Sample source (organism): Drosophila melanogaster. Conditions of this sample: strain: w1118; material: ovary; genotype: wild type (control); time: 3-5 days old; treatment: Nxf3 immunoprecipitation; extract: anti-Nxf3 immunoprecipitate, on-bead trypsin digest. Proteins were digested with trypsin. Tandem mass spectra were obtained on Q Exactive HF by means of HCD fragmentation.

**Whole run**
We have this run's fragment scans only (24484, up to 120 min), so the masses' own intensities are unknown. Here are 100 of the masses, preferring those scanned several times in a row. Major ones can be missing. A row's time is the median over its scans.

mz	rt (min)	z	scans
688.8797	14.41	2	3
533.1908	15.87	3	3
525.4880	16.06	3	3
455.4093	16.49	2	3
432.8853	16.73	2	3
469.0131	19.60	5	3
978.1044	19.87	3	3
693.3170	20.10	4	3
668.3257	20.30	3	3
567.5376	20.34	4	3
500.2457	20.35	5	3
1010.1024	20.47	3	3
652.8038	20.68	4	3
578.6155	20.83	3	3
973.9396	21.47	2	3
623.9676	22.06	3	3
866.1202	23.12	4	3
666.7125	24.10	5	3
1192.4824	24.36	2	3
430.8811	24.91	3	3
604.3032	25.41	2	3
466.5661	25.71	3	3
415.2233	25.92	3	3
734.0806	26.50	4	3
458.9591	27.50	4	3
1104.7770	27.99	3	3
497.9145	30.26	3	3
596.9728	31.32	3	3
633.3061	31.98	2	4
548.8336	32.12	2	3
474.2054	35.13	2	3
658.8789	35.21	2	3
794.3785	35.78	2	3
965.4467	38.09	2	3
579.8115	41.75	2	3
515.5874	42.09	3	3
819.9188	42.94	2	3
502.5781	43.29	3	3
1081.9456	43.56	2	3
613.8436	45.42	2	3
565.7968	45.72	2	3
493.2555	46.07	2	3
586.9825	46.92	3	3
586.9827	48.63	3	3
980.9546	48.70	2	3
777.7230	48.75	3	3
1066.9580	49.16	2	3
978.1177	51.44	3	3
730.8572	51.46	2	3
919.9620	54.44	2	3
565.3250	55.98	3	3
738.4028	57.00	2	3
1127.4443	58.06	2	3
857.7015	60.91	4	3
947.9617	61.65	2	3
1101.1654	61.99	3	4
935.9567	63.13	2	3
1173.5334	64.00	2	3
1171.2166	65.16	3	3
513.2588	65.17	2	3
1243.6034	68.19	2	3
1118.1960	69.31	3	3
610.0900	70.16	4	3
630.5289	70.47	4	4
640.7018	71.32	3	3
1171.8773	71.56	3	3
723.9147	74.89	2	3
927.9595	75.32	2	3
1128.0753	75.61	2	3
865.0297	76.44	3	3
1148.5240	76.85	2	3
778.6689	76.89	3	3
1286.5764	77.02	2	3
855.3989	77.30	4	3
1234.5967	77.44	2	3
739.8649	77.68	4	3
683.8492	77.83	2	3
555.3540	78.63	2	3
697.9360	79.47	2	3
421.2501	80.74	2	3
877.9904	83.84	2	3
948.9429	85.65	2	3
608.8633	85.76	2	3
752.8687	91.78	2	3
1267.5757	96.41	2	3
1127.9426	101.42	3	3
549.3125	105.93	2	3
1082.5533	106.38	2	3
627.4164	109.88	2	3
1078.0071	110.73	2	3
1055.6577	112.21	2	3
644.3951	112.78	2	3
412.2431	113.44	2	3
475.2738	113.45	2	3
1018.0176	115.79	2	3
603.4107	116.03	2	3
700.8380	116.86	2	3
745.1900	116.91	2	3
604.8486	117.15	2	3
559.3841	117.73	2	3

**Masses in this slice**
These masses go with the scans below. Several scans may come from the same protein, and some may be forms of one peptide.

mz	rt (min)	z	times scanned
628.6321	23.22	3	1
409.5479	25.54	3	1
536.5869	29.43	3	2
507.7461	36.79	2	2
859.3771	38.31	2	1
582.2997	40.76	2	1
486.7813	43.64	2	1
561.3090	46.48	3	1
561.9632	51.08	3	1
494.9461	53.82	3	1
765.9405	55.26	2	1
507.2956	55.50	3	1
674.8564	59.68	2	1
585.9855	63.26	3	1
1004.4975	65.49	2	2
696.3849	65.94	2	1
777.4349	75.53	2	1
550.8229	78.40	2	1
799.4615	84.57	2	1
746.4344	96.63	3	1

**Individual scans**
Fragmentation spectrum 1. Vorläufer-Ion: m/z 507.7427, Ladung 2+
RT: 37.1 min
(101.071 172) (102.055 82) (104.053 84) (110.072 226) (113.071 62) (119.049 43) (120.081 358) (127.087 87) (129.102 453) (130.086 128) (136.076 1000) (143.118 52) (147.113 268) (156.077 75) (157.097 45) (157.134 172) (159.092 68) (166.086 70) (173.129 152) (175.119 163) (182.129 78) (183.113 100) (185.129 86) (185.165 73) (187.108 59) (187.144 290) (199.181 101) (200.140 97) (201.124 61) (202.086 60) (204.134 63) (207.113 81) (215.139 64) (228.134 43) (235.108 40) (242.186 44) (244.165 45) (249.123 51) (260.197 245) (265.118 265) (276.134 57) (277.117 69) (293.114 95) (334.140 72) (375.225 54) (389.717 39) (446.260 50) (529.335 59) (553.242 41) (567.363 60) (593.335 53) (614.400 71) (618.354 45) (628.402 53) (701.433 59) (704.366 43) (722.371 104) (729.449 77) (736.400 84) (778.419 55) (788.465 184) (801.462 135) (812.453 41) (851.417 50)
Ions assigned: 147.113: y1 | 260.197: y2 | 375.225: y3 | 446.260: y4 | 593.335: y5 | 722.371: y6 | 851.417: y7 | 293.114: b2 | 129.102: y1-H2O | 130.086: y1-NH3 | 242.186: y2-H2O | 704.366: y6-H2O | 265.118: a2 | 334.140: int. FAD | 102.055: imm E | 120.081: imm F | 136.076: imm Y
Leading candidate: YEEFADLK
ID confidence: very high

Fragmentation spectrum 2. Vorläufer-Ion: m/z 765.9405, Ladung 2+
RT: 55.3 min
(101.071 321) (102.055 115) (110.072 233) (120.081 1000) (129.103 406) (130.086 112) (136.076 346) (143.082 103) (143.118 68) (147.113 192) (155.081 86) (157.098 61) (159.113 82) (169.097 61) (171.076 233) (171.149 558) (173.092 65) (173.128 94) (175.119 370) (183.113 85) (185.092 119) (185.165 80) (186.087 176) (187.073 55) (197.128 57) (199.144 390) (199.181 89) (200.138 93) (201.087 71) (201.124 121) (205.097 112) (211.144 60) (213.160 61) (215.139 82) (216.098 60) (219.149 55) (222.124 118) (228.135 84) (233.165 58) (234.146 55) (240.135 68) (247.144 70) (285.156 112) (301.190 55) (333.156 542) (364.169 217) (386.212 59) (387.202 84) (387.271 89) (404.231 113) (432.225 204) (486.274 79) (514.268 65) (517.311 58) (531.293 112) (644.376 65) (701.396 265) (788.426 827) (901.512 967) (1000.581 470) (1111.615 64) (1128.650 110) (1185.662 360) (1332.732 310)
Ions assigned: 175.119: y1 | 387.271: y3 | 644.376: y5 | 701.396: y6 | 788.426: y7 | 901.512: y8 | 1000.581: y9 | 1128.650: y10 | 1185.662: y11 | 1332.732: y12 | 199.144: b2 | 531.293: b5 | 1111.615: y10-NH3 | 514.268: b5-NH3 | 171.149: a2 | 173.128: int. IS-CO | 183.113: int. IS-H2O | 185.165: int. VI-CO | 186.087: int. GQ | 200.138: int. QV-CO | 201.124: int. IS | 205.097: int. FG | 213.160: int. VI | 219.149: int. VF-CO | 228.135: int. QV | 247.144: int. VF | 285.156: int. GQV | 333.156: int. FGQ | 432.225: int. VFGQ | 101.071: imm Q | 102.055: imm E | 120.081: imm F
Leading candidate: VVFGQVISGQELVR
ID confidence: very high

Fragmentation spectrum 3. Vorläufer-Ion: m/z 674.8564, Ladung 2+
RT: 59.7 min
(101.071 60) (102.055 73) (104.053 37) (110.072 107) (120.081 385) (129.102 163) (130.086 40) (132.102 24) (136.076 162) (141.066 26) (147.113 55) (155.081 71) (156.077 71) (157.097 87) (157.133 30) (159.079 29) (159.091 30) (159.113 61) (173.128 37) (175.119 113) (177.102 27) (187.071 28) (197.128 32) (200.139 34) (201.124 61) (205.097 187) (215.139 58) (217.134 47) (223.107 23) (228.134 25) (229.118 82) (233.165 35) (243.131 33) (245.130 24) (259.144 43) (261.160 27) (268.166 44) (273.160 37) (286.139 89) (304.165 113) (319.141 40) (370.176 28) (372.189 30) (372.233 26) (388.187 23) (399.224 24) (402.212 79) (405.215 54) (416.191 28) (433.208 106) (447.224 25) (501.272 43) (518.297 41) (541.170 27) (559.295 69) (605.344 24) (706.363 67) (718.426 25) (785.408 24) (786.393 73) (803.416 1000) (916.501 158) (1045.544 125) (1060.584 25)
Ions assigned: 175.119: y1 | 559.295: y5 | 706.363: y6 | 803.416: y7 | 402.212: y7^2+ | 916.501: y8 | 1045.544: y9 | 205.097: b2 | 304.165: b3 | 433.208: b4 | 786.393: y7-NH3 | 177.102: a2 | 405.215: a4 | 129.102: int. GV-CO | 157.097: int. GV | 201.124: int. VE-CO | 217.134: int. PF-CO | 229.118: int. VE | 245.130: int. PF | 286.139: int. GVE | 319.141: int. FGN | 399.224: int. GVEL | 416.191: int. PFGN | 102.055: imm E | 120.081: imm F
Leading candidate: FGVELPFGNVNR
ID confidence: very high

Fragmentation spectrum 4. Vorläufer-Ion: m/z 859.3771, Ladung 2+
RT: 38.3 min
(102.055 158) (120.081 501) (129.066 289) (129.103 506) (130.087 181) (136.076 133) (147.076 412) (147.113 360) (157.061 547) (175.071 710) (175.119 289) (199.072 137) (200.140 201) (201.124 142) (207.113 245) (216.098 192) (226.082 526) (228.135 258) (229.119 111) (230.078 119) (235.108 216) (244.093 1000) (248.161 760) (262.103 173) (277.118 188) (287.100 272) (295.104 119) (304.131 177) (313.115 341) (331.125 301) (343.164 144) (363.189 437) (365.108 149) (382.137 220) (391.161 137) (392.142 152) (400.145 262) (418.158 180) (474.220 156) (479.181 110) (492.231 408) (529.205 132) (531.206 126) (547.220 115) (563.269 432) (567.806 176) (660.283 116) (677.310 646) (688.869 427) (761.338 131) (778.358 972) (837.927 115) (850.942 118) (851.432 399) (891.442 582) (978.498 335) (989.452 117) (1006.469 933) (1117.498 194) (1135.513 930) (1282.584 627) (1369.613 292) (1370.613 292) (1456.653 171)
Ions assigned: 147.113: y1 | 248.161: y2 | 363.189: y3 | 492.231: y4 | 563.269: y5 | 677.310: y6 | 778.358: y7 | 891.442: y8 | 1006.469: y9 | 1135.513: y10 | 1282.584: y11 | 1369.613: y12 | 1456.653: y13 | 175.071: b2 | 262.103: b3 | 129.103: y1-H2O | 130.087: y1-NH3 | 474.220: y4-H2O | 660.283: y6-NH3 | 761.338: y7-NH3 | 989.452: y9-NH3 | 1117.498: y10-H2O | 157.061: b2-H2O | 244.093: b3-H2O | 331.125: b4-H2O | 418.158: b5-H2O | 147.076: a2 | 201.124: int. DL-CO | 207.113: int. SF-CO | 216.098: int. TN | 229.119: int. DL | 235.108: int. SF | 277.118: int. FE | 479.181: int. SFED | 102.055: imm E | 120.081: imm F | 1370.613: y12 iso1
Leading candidate: SSSSSFEDLTNAEDTK
ID confidence: very high

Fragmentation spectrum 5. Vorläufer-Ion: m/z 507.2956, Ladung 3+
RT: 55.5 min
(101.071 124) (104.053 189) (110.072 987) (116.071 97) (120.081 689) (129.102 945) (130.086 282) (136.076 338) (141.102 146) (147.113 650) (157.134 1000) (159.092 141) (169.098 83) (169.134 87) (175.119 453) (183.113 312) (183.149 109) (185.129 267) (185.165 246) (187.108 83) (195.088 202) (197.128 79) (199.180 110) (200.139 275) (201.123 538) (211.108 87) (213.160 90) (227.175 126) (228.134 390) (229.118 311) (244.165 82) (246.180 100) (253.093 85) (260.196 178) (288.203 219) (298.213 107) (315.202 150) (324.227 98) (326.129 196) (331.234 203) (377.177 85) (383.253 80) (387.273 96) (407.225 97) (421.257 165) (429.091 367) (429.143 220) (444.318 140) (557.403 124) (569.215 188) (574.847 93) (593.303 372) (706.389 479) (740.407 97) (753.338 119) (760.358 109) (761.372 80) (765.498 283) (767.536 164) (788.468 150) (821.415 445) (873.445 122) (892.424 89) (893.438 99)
Ions assigned: 147.113: y1 | 260.196: y2 | 331.234: y3 | 444.318: y4 | 557.403: y5 | 767.536: y7 | 185.129: b2 | 753.338: b7 | 129.102: y1-H2O | 130.086: y1-NH3 | 157.134: a2 | 298.213: int. LLA | 324.227: int. PLL | 326.129: int. MGH | 101.071: imm Q | 104.053: imm M | 110.072: imm H
Leading candidate: ALMGHQDPLLLALK
ID confidence: very high

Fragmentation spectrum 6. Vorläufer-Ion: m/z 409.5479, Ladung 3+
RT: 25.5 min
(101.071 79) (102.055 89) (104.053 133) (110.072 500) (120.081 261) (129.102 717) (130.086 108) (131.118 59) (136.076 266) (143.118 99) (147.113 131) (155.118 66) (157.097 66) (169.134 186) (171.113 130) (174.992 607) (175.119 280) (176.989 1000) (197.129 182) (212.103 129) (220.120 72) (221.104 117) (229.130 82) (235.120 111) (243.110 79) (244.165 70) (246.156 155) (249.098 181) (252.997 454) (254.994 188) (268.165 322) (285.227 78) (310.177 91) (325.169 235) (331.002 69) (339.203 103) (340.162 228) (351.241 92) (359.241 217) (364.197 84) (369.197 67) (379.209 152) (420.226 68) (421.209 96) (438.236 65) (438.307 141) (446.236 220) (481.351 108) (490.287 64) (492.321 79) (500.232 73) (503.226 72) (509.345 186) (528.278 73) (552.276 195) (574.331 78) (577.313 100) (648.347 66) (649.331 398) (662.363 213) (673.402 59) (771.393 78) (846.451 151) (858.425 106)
Ions assigned: 175.119: y1 | 369.197: y3 | 500.232: y4 | 771.393: y7 | 171.113: b2 | 858.425: b9 | 421.209: y8-NH3^2+ | 438.236: b5-H2O | 143.118: a2 | 244.165: a3 | 104.053: imm M | 110.072: imm H
Leading candidate: VATPSSALMHGR
ID confidence: high
Looks chimeric with: KLPVAAPNQYK (3+), giving 147.113: y1 | 310.177: y2 | 438.307: b4 | 509.345: b5 | 552.276: y4 | 649.331: y5

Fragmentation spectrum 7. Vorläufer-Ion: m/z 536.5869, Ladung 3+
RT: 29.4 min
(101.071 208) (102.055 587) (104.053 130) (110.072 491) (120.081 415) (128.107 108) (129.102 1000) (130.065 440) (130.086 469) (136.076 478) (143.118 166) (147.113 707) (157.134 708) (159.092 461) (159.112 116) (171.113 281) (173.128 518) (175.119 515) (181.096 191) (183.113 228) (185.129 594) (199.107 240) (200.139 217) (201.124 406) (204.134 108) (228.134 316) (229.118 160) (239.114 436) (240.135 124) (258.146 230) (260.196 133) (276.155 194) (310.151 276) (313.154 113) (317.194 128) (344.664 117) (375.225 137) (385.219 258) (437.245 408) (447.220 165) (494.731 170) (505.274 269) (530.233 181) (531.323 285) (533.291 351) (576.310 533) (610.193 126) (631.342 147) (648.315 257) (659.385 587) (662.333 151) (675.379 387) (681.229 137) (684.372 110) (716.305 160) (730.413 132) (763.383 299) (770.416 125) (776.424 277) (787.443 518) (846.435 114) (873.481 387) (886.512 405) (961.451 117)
Ions assigned: 147.113: y1 | 276.155: y2 | 375.225: y3 | 533.291: y5 | 662.333: y6 | 763.383: y7 | 239.114: b2 | 310.151: b3 | 530.233: b5 | 716.305: b6 | 129.102: y1-H2O | 130.086: y1-NH3 | 258.146: y2-H2O | 102.055: imm E | 110.072: imm H | 136.076: imm Y | 159.092: imm W
Leading candidate: THAYGWETESAVEK
ID confidence: very high

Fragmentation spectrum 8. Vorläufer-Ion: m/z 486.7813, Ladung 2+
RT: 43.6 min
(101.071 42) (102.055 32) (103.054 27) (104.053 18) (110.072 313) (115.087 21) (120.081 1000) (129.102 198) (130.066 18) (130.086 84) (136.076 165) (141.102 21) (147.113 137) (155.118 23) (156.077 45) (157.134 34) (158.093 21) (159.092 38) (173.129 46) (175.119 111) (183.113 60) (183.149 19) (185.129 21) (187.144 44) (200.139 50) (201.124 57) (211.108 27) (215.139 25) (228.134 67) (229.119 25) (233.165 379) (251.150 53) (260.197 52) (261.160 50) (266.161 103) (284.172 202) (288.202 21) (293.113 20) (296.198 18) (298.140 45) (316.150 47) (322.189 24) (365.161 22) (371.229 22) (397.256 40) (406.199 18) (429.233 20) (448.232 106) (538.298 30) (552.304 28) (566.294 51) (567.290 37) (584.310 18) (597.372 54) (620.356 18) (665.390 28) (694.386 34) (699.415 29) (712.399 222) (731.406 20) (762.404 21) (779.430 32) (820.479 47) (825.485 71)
Ions assigned: 147.113: y1 | 284.172: y2 | 397.256: y3 | 597.372: y5 | 712.399: y6 | 825.485: y7 | 261.160: b2 | 129.102: y1-H2O | 130.086: y1-NH3 | 266.161: y2-H2O | 694.386: y6-H2O | 233.165: a2 | 173.129: int. SL-CO | 183.113: int. SL-H2O | 201.124: int. SL | 229.119: int. LD | 251.150: int. LH | 298.140: int. LDS-H2O | 316.150: int. LDS | 429.233: int. LDSL | 110.072: imm H | 120.081: imm F
Leading candidate: FLDSLLHK
ID confidence: very high

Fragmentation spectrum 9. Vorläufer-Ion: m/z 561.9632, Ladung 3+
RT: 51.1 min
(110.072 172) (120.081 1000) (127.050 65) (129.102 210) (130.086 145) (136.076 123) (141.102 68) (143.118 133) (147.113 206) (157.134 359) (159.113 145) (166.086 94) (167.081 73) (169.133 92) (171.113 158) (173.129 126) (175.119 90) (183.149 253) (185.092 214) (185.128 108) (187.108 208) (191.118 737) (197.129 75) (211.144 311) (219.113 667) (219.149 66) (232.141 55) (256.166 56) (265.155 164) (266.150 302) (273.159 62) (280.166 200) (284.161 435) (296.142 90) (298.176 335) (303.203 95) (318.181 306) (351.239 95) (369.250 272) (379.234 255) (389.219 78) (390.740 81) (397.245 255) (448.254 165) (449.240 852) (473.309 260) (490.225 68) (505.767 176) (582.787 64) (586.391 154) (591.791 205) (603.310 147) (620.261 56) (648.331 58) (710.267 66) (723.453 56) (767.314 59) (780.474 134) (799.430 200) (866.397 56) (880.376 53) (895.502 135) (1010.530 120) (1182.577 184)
Ions assigned: 147.113: y1 | 303.203: y3 | 473.309: y5 | 586.391: y6 | 723.453: y7 | 780.474: y8 | 390.740: y8^2+ | 895.502: y9 | 448.254: y9^2+ | 1010.530: y10 | 505.767: y10^2+ | 1182.577: y12 | 591.791: y12^2+ | 648.331: y13^2+ | 219.113: b2 | 318.181: b3 | 389.219: b4 | 129.102: y1-H2O | 130.086: y1-NH3 | 582.787: y12-H2O^2+ | 191.118: a2 | 143.118: int. VA-CO | 157.134: int. AI-CO | 171.113: int. VA | 185.128: int. AI | 110.072: imm H | 120.081: imm F
Leading candidate: AFVAIGDN[+0.9840]N[+0.9840]GHIGLGVK
ID confidence: very high

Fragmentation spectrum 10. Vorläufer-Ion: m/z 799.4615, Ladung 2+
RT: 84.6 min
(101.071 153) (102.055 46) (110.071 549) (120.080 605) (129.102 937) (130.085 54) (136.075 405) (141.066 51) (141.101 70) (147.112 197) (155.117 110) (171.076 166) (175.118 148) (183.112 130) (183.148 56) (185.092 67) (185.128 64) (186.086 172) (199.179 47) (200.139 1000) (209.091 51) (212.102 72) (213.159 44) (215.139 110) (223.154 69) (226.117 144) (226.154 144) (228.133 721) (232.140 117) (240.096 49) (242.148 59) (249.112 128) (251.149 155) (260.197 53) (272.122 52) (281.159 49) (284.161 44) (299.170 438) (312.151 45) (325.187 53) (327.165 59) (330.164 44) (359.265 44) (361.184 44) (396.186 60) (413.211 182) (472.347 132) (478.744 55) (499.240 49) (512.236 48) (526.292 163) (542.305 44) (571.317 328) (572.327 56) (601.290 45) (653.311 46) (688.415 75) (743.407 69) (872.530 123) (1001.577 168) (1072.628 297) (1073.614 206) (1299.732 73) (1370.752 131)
Ions assigned: 147.112: y1 | 260.197: y2 | 359.265: y3 | 472.347: y4 | 688.415: y6 | 872.530: y8 | 1001.577: y9 | 1072.628: y10 | 1299.732: y12 | 228.133: b2 | 299.170: b3 | 413.211: b4 | 526.292: b5 | 129.102: y1-H2O | 130.085: y1-NH3 | 281.159: b3-H2O | 396.186: b4-NH3 | 200.139: a2 | 272.122: int. AEA | 312.151: int. LTD-H2O | 330.164: int. LTD | 102.055: imm E
Leading candidate: NIANLAEALTDIVIK
ID confidence: very high

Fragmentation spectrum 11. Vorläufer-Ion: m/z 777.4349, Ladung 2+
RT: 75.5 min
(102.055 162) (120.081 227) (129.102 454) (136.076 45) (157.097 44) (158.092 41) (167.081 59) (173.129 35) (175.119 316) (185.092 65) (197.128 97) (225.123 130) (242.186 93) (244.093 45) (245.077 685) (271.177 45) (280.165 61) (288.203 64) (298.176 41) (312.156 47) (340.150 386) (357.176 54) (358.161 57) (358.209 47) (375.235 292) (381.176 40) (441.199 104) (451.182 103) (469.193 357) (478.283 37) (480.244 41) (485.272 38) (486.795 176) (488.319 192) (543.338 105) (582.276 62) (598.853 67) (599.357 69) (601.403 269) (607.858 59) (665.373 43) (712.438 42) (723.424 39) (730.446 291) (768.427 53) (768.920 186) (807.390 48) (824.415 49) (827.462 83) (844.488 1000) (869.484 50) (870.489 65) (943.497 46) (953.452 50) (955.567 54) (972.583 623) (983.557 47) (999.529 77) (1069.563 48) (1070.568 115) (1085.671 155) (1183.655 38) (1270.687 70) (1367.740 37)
Ions assigned: 175.119: y1 | 288.203: y2 | 375.235: y3 | 488.319: y4 | 601.403: y5 | 730.446: y6 | 844.488: y7 | 972.583: y8 | 486.795: y8^2+ | 1085.671: y9 | 543.338: y9^2+ | 607.858: y10^2+ | 665.373: y11^2+ | 225.123: b2 | 340.150: b3 | 469.193: b4 | 582.276: b5 | 824.415: b7 | 953.452: b8 | 158.092: y1-NH3 | 271.177: y2-NH3 | 358.209: y3-NH3 | 712.438: y6-H2O | 827.462: y7-NH3 | 478.283: y8-NH3^2+ | 598.853: y10-H2O^2+ | 451.182: b4-H2O | 807.390: b7-NH3 | 197.128: a2 | 312.156: a3 | 441.199: a4 | 768.427: p-H2O^2+ | 768.920: p-NH3^2+ | 242.186: int. LK | 244.093: int. NE | 245.077: int. DE | 357.176: int. NEL | 358.161: int. LDE | 485.272: int. ELKN | 102.055: imm E | 599.357: y10-H2O^2+ iso1
Leading candidate: [-17.0265]-QLDELKNELLSLR
ID confidence: very high

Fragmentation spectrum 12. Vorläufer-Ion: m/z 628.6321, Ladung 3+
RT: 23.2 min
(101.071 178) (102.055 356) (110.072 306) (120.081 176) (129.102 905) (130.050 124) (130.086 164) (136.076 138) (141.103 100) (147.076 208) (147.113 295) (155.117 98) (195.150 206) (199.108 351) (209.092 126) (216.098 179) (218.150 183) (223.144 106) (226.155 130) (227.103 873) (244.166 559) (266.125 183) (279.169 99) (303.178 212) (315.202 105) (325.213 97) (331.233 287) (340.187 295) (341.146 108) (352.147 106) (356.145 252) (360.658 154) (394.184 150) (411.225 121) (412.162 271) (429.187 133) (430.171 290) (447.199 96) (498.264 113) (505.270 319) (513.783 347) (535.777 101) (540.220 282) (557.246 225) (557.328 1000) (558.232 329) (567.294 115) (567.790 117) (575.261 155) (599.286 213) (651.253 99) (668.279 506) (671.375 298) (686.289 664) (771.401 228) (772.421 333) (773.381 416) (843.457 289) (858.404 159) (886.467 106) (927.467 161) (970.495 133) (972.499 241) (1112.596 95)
Ions assigned: 147.113: y1 | 218.150: y2 | 331.233: y3 | 557.328: y5 | 279.169: y5^2+ | 671.375: y6 | 772.421: y7 | 843.457: y8 | 972.499: y9 | 430.171: b3 | 558.232: b4 | 686.289: b5 | 129.102: y1-H2O | 130.086: y1-NH3 | 412.162: b3-H2O | 540.220: b4-H2O | 668.279: b5-H2O | 102.055: a1 | 199.108: int. PE-CO | 209.092: int. PE-H2O | 216.098: int. TN | 227.103: int. PE | 266.125: int. HQ | 340.187: int. PEL | 341.146: int. NPE | 356.145: int. PEE | 394.184: int. HQQ | 411.225: int. PELA | 429.187: int. YHQ | 557.246: int. YHQQ | 101.071: imm Q | 110.072: imm H | 136.076: imm Y
Leading candidate: EYHQQPEEATNPELAK
ID confidence: very high

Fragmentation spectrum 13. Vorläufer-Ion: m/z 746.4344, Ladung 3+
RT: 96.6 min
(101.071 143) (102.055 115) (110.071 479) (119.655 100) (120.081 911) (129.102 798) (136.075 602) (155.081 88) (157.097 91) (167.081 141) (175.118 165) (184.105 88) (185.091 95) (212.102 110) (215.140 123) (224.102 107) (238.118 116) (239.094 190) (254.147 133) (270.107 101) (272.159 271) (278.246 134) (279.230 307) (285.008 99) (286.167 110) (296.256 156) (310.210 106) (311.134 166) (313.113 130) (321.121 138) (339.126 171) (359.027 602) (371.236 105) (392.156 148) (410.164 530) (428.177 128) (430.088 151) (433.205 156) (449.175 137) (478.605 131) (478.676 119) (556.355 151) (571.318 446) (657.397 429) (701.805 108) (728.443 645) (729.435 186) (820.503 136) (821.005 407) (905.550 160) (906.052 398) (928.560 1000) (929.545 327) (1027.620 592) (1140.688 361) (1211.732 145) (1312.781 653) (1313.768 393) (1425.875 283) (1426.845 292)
Ions assigned: 175.118: y1 | 371.236: y3 | 556.355: y5 | 657.397: y6 | 728.443: y7 | 928.560: y9 | 1027.620: y10 | 1140.688: y11 | 1211.732: y12 | 1312.781: y13 | 1425.875: y14 | 820.503: y16^2+ | 905.550: y18^2+ | 270.107: b3 | 428.177: b5 | 339.126: b4-H2O | 410.164: b5-H2O | 254.147: int. GIT-H2O | 272.159: int. GIT
Leading candidate: DGPSAGITIITALVSLATGKPVR
ID confidence: very high

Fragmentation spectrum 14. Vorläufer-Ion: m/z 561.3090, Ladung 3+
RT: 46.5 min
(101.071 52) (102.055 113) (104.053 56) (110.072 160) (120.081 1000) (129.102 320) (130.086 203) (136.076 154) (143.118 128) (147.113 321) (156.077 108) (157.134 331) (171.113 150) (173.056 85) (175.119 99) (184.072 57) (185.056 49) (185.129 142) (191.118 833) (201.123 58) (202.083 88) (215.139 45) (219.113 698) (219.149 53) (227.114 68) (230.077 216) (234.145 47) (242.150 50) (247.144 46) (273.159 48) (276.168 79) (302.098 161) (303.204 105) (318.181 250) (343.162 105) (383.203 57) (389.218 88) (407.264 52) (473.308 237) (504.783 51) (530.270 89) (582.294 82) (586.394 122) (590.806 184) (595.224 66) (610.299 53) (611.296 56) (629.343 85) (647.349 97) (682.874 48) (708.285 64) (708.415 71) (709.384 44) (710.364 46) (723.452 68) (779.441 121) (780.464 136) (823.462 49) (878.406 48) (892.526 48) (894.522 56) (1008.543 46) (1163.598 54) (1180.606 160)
Compared with scan 9, the neutral mass is about 1.96 Da lighter. Recurring here: scan 9's b2, b3, b4, y1, y3, y5, y6 and y7. Moved by the same mass, divided by the ion's charge: scan 9's y10^2+ to 504.783, y12 to 1180.606, y12^2+ to 590.806, y13^2+ to 647.349.
Ions assigned: 147.113: y1 | 303.204: y3 | 473.308: y5 | 586.394: y6 | 723.452: y7 | 894.522: y9 | 504.783: y10^2+ | 1180.606: y12 | 590.806: y12^2+ | 647.349: y13^2+ | 682.874: y14^2+ | 219.113: b2 | 318.181: b3 | 389.218: b4 | 129.102: y1-H2O | 130.086: y1-NH3 | 582.294: y12-NH3^2+ | 191.118: a2 | 143.118: int. VA-CO | 157.134: int. AI-CO | 171.113: int. VA | 173.056: int. GD | 185.129: int. AI | 202.083: int. DN-CO | 219.149: int. FV-CO | 230.077: int. DN | 242.150: int. AIG | 247.144: int. FV | 110.072: imm H | 120.081: imm F
Leading candidate: AFVAIGDNNGHIGLGVK
ID confidence: very high

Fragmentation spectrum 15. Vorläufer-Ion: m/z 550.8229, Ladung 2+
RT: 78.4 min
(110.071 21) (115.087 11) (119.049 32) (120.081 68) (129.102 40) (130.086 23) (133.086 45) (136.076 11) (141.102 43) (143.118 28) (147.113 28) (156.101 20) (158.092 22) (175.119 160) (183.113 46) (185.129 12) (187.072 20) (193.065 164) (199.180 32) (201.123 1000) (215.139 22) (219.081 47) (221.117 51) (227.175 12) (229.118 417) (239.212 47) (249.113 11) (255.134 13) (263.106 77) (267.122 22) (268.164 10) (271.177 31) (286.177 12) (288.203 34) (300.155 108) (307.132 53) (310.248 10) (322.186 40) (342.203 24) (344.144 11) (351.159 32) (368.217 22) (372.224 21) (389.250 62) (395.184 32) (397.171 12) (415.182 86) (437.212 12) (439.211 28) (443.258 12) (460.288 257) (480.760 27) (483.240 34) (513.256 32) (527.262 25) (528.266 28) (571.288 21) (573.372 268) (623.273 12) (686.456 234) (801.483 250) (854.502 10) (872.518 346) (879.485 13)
Ions assigned: 175.119: y1 | 288.203: y2 | 389.250: y3 | 460.288: y4 | 573.372: y5 | 686.456: y6 | 801.483: y7 | 872.518: y8 | 229.118: b2 | 300.155: b3 | 415.182: b4 | 528.266: b5 | 158.092: y1-NH3 | 271.177: y2-NH3 | 372.224: y3-NH3 | 443.258: y4-NH3 | 854.502: y8-H2O | 397.171: b4-H2O | 201.123: a2 | 185.129: int. LA | 187.072: int. AD | 199.180: int. LL-CO | 215.139: int. TL | 227.175: int. LL | 268.164: int. LAT-H2O | 286.177: int. LAT | 342.203: int. DLL
Leading candidate: DLADLLATLR
ID confidence: very high

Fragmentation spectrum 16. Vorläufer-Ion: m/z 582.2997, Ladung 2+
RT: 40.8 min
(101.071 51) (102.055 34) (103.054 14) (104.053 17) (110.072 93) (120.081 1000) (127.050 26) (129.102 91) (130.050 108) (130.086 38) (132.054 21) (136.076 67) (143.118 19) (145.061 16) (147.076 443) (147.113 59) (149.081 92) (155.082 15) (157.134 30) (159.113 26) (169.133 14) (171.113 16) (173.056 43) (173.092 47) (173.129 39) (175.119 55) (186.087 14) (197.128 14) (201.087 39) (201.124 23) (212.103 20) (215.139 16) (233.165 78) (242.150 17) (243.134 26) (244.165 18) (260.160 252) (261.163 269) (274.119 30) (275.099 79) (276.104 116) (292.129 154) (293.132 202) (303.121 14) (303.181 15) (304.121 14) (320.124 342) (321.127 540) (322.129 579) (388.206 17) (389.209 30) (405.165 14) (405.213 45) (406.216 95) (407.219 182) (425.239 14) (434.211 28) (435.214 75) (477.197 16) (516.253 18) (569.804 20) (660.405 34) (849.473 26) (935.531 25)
Ions assigned: 147.113: y1 | 849.473: y7 | 425.239: y7^2+ | 201.087: b2 | 129.102: y1-H2O | 130.086: y1-NH3 | 173.092: a2 | 102.055: imm E | 136.076: imm Y
Leading candidate: AENPYTDIIK
ID confidence: high

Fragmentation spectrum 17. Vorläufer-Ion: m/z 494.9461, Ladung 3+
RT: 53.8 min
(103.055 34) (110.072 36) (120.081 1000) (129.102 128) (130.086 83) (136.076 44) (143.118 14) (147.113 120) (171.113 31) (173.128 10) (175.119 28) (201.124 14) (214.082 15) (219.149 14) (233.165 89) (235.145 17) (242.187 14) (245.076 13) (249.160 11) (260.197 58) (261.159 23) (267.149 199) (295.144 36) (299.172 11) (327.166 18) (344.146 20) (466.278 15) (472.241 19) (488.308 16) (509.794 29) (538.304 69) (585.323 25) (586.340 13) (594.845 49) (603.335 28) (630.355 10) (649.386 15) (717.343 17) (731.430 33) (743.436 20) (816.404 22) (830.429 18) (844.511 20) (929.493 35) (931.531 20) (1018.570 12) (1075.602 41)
Ions assigned: 147.113: y1 | 260.197: y2 | 488.308: y4 | 603.335: y5 | 731.430: y6 | 844.511: y7 | 466.278: y8^2+ | 1018.570: y9 | 509.794: y9^2+ | 1075.602: y10 | 538.304: y10^2+ | 594.845: y11^2+ | 295.144: b2 | 129.102: y1-H2O | 130.086: y1-NH3 | 242.187: y2-H2O | 585.323: y5-H2O | 267.149: a2 | 143.118: int. LG-CO | 171.113: int. LG | 173.128: int. SL-CO | 201.124: int. SL | 233.165: int. FL-CO | 245.076: int. DE | 261.159: int. FL | 344.146: int. DEV | 472.241: int. KDEV | 120.081: imm F
Leading candidate: FFLGSSLKDEVLK
ID confidence: very high

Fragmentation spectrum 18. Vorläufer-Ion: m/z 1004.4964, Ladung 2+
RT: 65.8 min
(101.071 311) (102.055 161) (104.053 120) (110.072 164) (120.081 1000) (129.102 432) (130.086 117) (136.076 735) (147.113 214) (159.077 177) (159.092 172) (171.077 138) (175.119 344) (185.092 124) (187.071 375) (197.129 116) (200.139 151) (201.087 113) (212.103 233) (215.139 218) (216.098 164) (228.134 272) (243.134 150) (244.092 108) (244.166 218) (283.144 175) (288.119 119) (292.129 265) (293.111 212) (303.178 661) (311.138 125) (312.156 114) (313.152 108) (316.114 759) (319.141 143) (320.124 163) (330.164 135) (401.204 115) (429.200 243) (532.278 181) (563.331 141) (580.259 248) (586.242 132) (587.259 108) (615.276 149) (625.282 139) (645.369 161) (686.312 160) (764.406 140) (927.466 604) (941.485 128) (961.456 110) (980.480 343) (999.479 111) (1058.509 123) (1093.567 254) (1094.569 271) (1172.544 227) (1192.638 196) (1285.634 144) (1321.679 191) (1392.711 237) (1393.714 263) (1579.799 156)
Ions assigned: -
Leading candidate: unassigned

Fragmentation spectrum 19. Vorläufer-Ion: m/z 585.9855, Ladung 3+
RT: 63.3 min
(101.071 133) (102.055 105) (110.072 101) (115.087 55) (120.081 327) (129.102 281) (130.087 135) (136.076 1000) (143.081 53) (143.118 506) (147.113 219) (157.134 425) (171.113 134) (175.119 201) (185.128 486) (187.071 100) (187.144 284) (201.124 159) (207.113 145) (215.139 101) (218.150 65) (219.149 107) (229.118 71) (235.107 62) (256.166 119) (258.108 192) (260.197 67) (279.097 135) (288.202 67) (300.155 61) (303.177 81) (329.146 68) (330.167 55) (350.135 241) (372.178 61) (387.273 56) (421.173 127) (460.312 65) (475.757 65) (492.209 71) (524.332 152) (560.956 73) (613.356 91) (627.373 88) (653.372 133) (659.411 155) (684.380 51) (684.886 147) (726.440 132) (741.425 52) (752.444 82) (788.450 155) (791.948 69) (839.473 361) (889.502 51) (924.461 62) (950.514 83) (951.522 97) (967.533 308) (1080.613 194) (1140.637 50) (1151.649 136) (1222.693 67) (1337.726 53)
Ions assigned: 175.119: y1 | 288.202: y2 | 387.273: y3 | 524.332: y4 | 653.372: y5 | 752.444: y6 | 839.473: y7 | 967.533: y8 | 1080.613: y9 | 1151.649: y10 | 1222.693: y11 | 1337.726: y12 | 185.128: b2 | 256.166: b3 | 950.514: y8-NH3 | 475.757: y8-NH3^2+ | 157.134: a2 | 115.087: int. AA-CO | 143.081: int. AA | 187.071: int. DA | 201.124: int. VE-CO | 207.113: int. AY-CO | 229.118: int. VE | 235.107: int. AY | 258.108: int. DAA | 279.097: int. YD | 350.135: int. AYD | 421.173: int. AAYD | 101.071: imm Q | 102.055: imm E | 110.072: imm H | 136.076: imm Y | 951.522: y8-NH3 iso1
Leading candidate: IAAYDAALQSVEHVLR
ID confidence: very high

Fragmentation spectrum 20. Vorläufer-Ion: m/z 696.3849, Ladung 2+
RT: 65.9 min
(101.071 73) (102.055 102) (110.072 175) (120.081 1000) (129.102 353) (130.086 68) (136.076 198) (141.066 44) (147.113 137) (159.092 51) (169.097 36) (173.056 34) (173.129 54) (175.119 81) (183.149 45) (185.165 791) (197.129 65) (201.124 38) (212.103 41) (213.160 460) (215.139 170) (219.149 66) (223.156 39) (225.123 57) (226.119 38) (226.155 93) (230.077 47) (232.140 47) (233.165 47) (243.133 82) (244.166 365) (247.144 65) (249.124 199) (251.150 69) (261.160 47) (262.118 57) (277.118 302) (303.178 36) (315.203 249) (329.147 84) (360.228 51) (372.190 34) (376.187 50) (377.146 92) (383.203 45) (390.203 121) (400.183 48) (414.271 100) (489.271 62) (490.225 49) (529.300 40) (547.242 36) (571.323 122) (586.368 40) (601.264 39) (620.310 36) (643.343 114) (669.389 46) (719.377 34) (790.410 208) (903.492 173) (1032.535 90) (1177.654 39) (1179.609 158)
Ions assigned: 147.113: y1 | 244.166: y2 | 315.203: y3 | 414.271: y4 | 529.300: y5 | 643.343: y6 | 790.410: y7 | 903.492: y8 | 1032.535: y9 | 1179.609: y10 | 213.160: b2 | 360.228: b3 | 489.271: b4 | 129.102: y1-H2O | 130.086: y1-NH3 | 226.155: y2-H2O | 185.165: a2 | 169.097: int. AP | 215.139: int. EL-CO | 219.149: int. VF-CO | 225.123: int. EL-H2O | 230.077: int. ND | 233.165: int. LF-CO | 243.133: int. EL | 247.144: int. VF | 249.124: int. FE-CO | 261.160: int. LF | 262.118: int. FN | 277.118: int. FE | 329.147: int. NDV | 372.190: int. FEL-H2O | 376.187: int. VFE | 377.146: int. FND | 390.203: int. FEL | 400.183: int. NDVA | 102.055: imm E | 120.081: imm F
Leading candidate: IVFELFNDVAPK
ID confidence: very high

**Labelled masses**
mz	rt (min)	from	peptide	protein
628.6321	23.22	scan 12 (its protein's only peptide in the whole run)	EYHQQPEEATNPELAK	Hrs (rests on one peptide)
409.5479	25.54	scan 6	VATPSSALMHGR	Dref
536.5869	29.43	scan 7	THAYGWETESAVEK	Nfs1
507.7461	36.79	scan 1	YEEFADLK	zda
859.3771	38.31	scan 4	SSSSSFEDLTNAEDTK	zda
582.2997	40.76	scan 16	AENPYTDIIK	Dlic
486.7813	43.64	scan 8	FLDSLLHK	Nbr
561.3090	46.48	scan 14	AFVAIGDNNGHIGLGVK	RpS2
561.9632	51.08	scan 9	AFVAIGDN[+0.9840]N[+0.9840]GHIGLGVK	RpS2
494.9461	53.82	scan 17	FFLGSSLKDEVLK	RpS2
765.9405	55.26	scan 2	VVFGQVISGQELVR	Moca-cyp
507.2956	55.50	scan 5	ALMGHQDPLLLALK	Nbr
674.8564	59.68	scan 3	FGVELPFGNVNR	Nbr
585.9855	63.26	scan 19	IAAYDAALQSVEHVLR	zda
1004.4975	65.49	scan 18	no label	-
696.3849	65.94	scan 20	IVFELFNDVAPK	Moca-cyp
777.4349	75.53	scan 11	[-17.0265]-QLDELKNELLSLR	RpL35-RA
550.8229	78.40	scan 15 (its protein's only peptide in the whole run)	DLADLLATLR	cdc23-RA (rests on one peptide)
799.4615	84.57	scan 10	NIANLAEALTDIVIK	Dref
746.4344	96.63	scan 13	DGPSAGITIITALVSLATGKPVR	Lon

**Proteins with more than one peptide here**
- Scans 1, 4 and 19: 3 peptides of peptidylprolyl isomerase (zda, Q7K3D4). These scans cover residues 6-21, 176-183 and 266-281 of its 397 residues.
- Scans 2 and 20: 2 peptides of peptidylprolyl isomerase (Moca-cyp, Q8IGV4). These scans cover residues 61-72 and 176-189 of its 1002 residues.
- Scans 3, 5 and 8: 3 peptides of Exonuclease mut-7 homolog (Nbr, Q9VIF1). These scans cover residues 85-98, 237-244 and 533-544 of its 625 residues.
- Scans 6 and 10: 2 peptides of LD24482p (Dref, Q86NK7). These scans cover residues 196-207 and 221-235 of its 709 residues.
- Scans 9, 14 and 17: 2 peptides of Small ribosomal subunit protein uS5 (RpS2, P31009). These scans cover residues 79-91 and 109-125 of its 267 residues.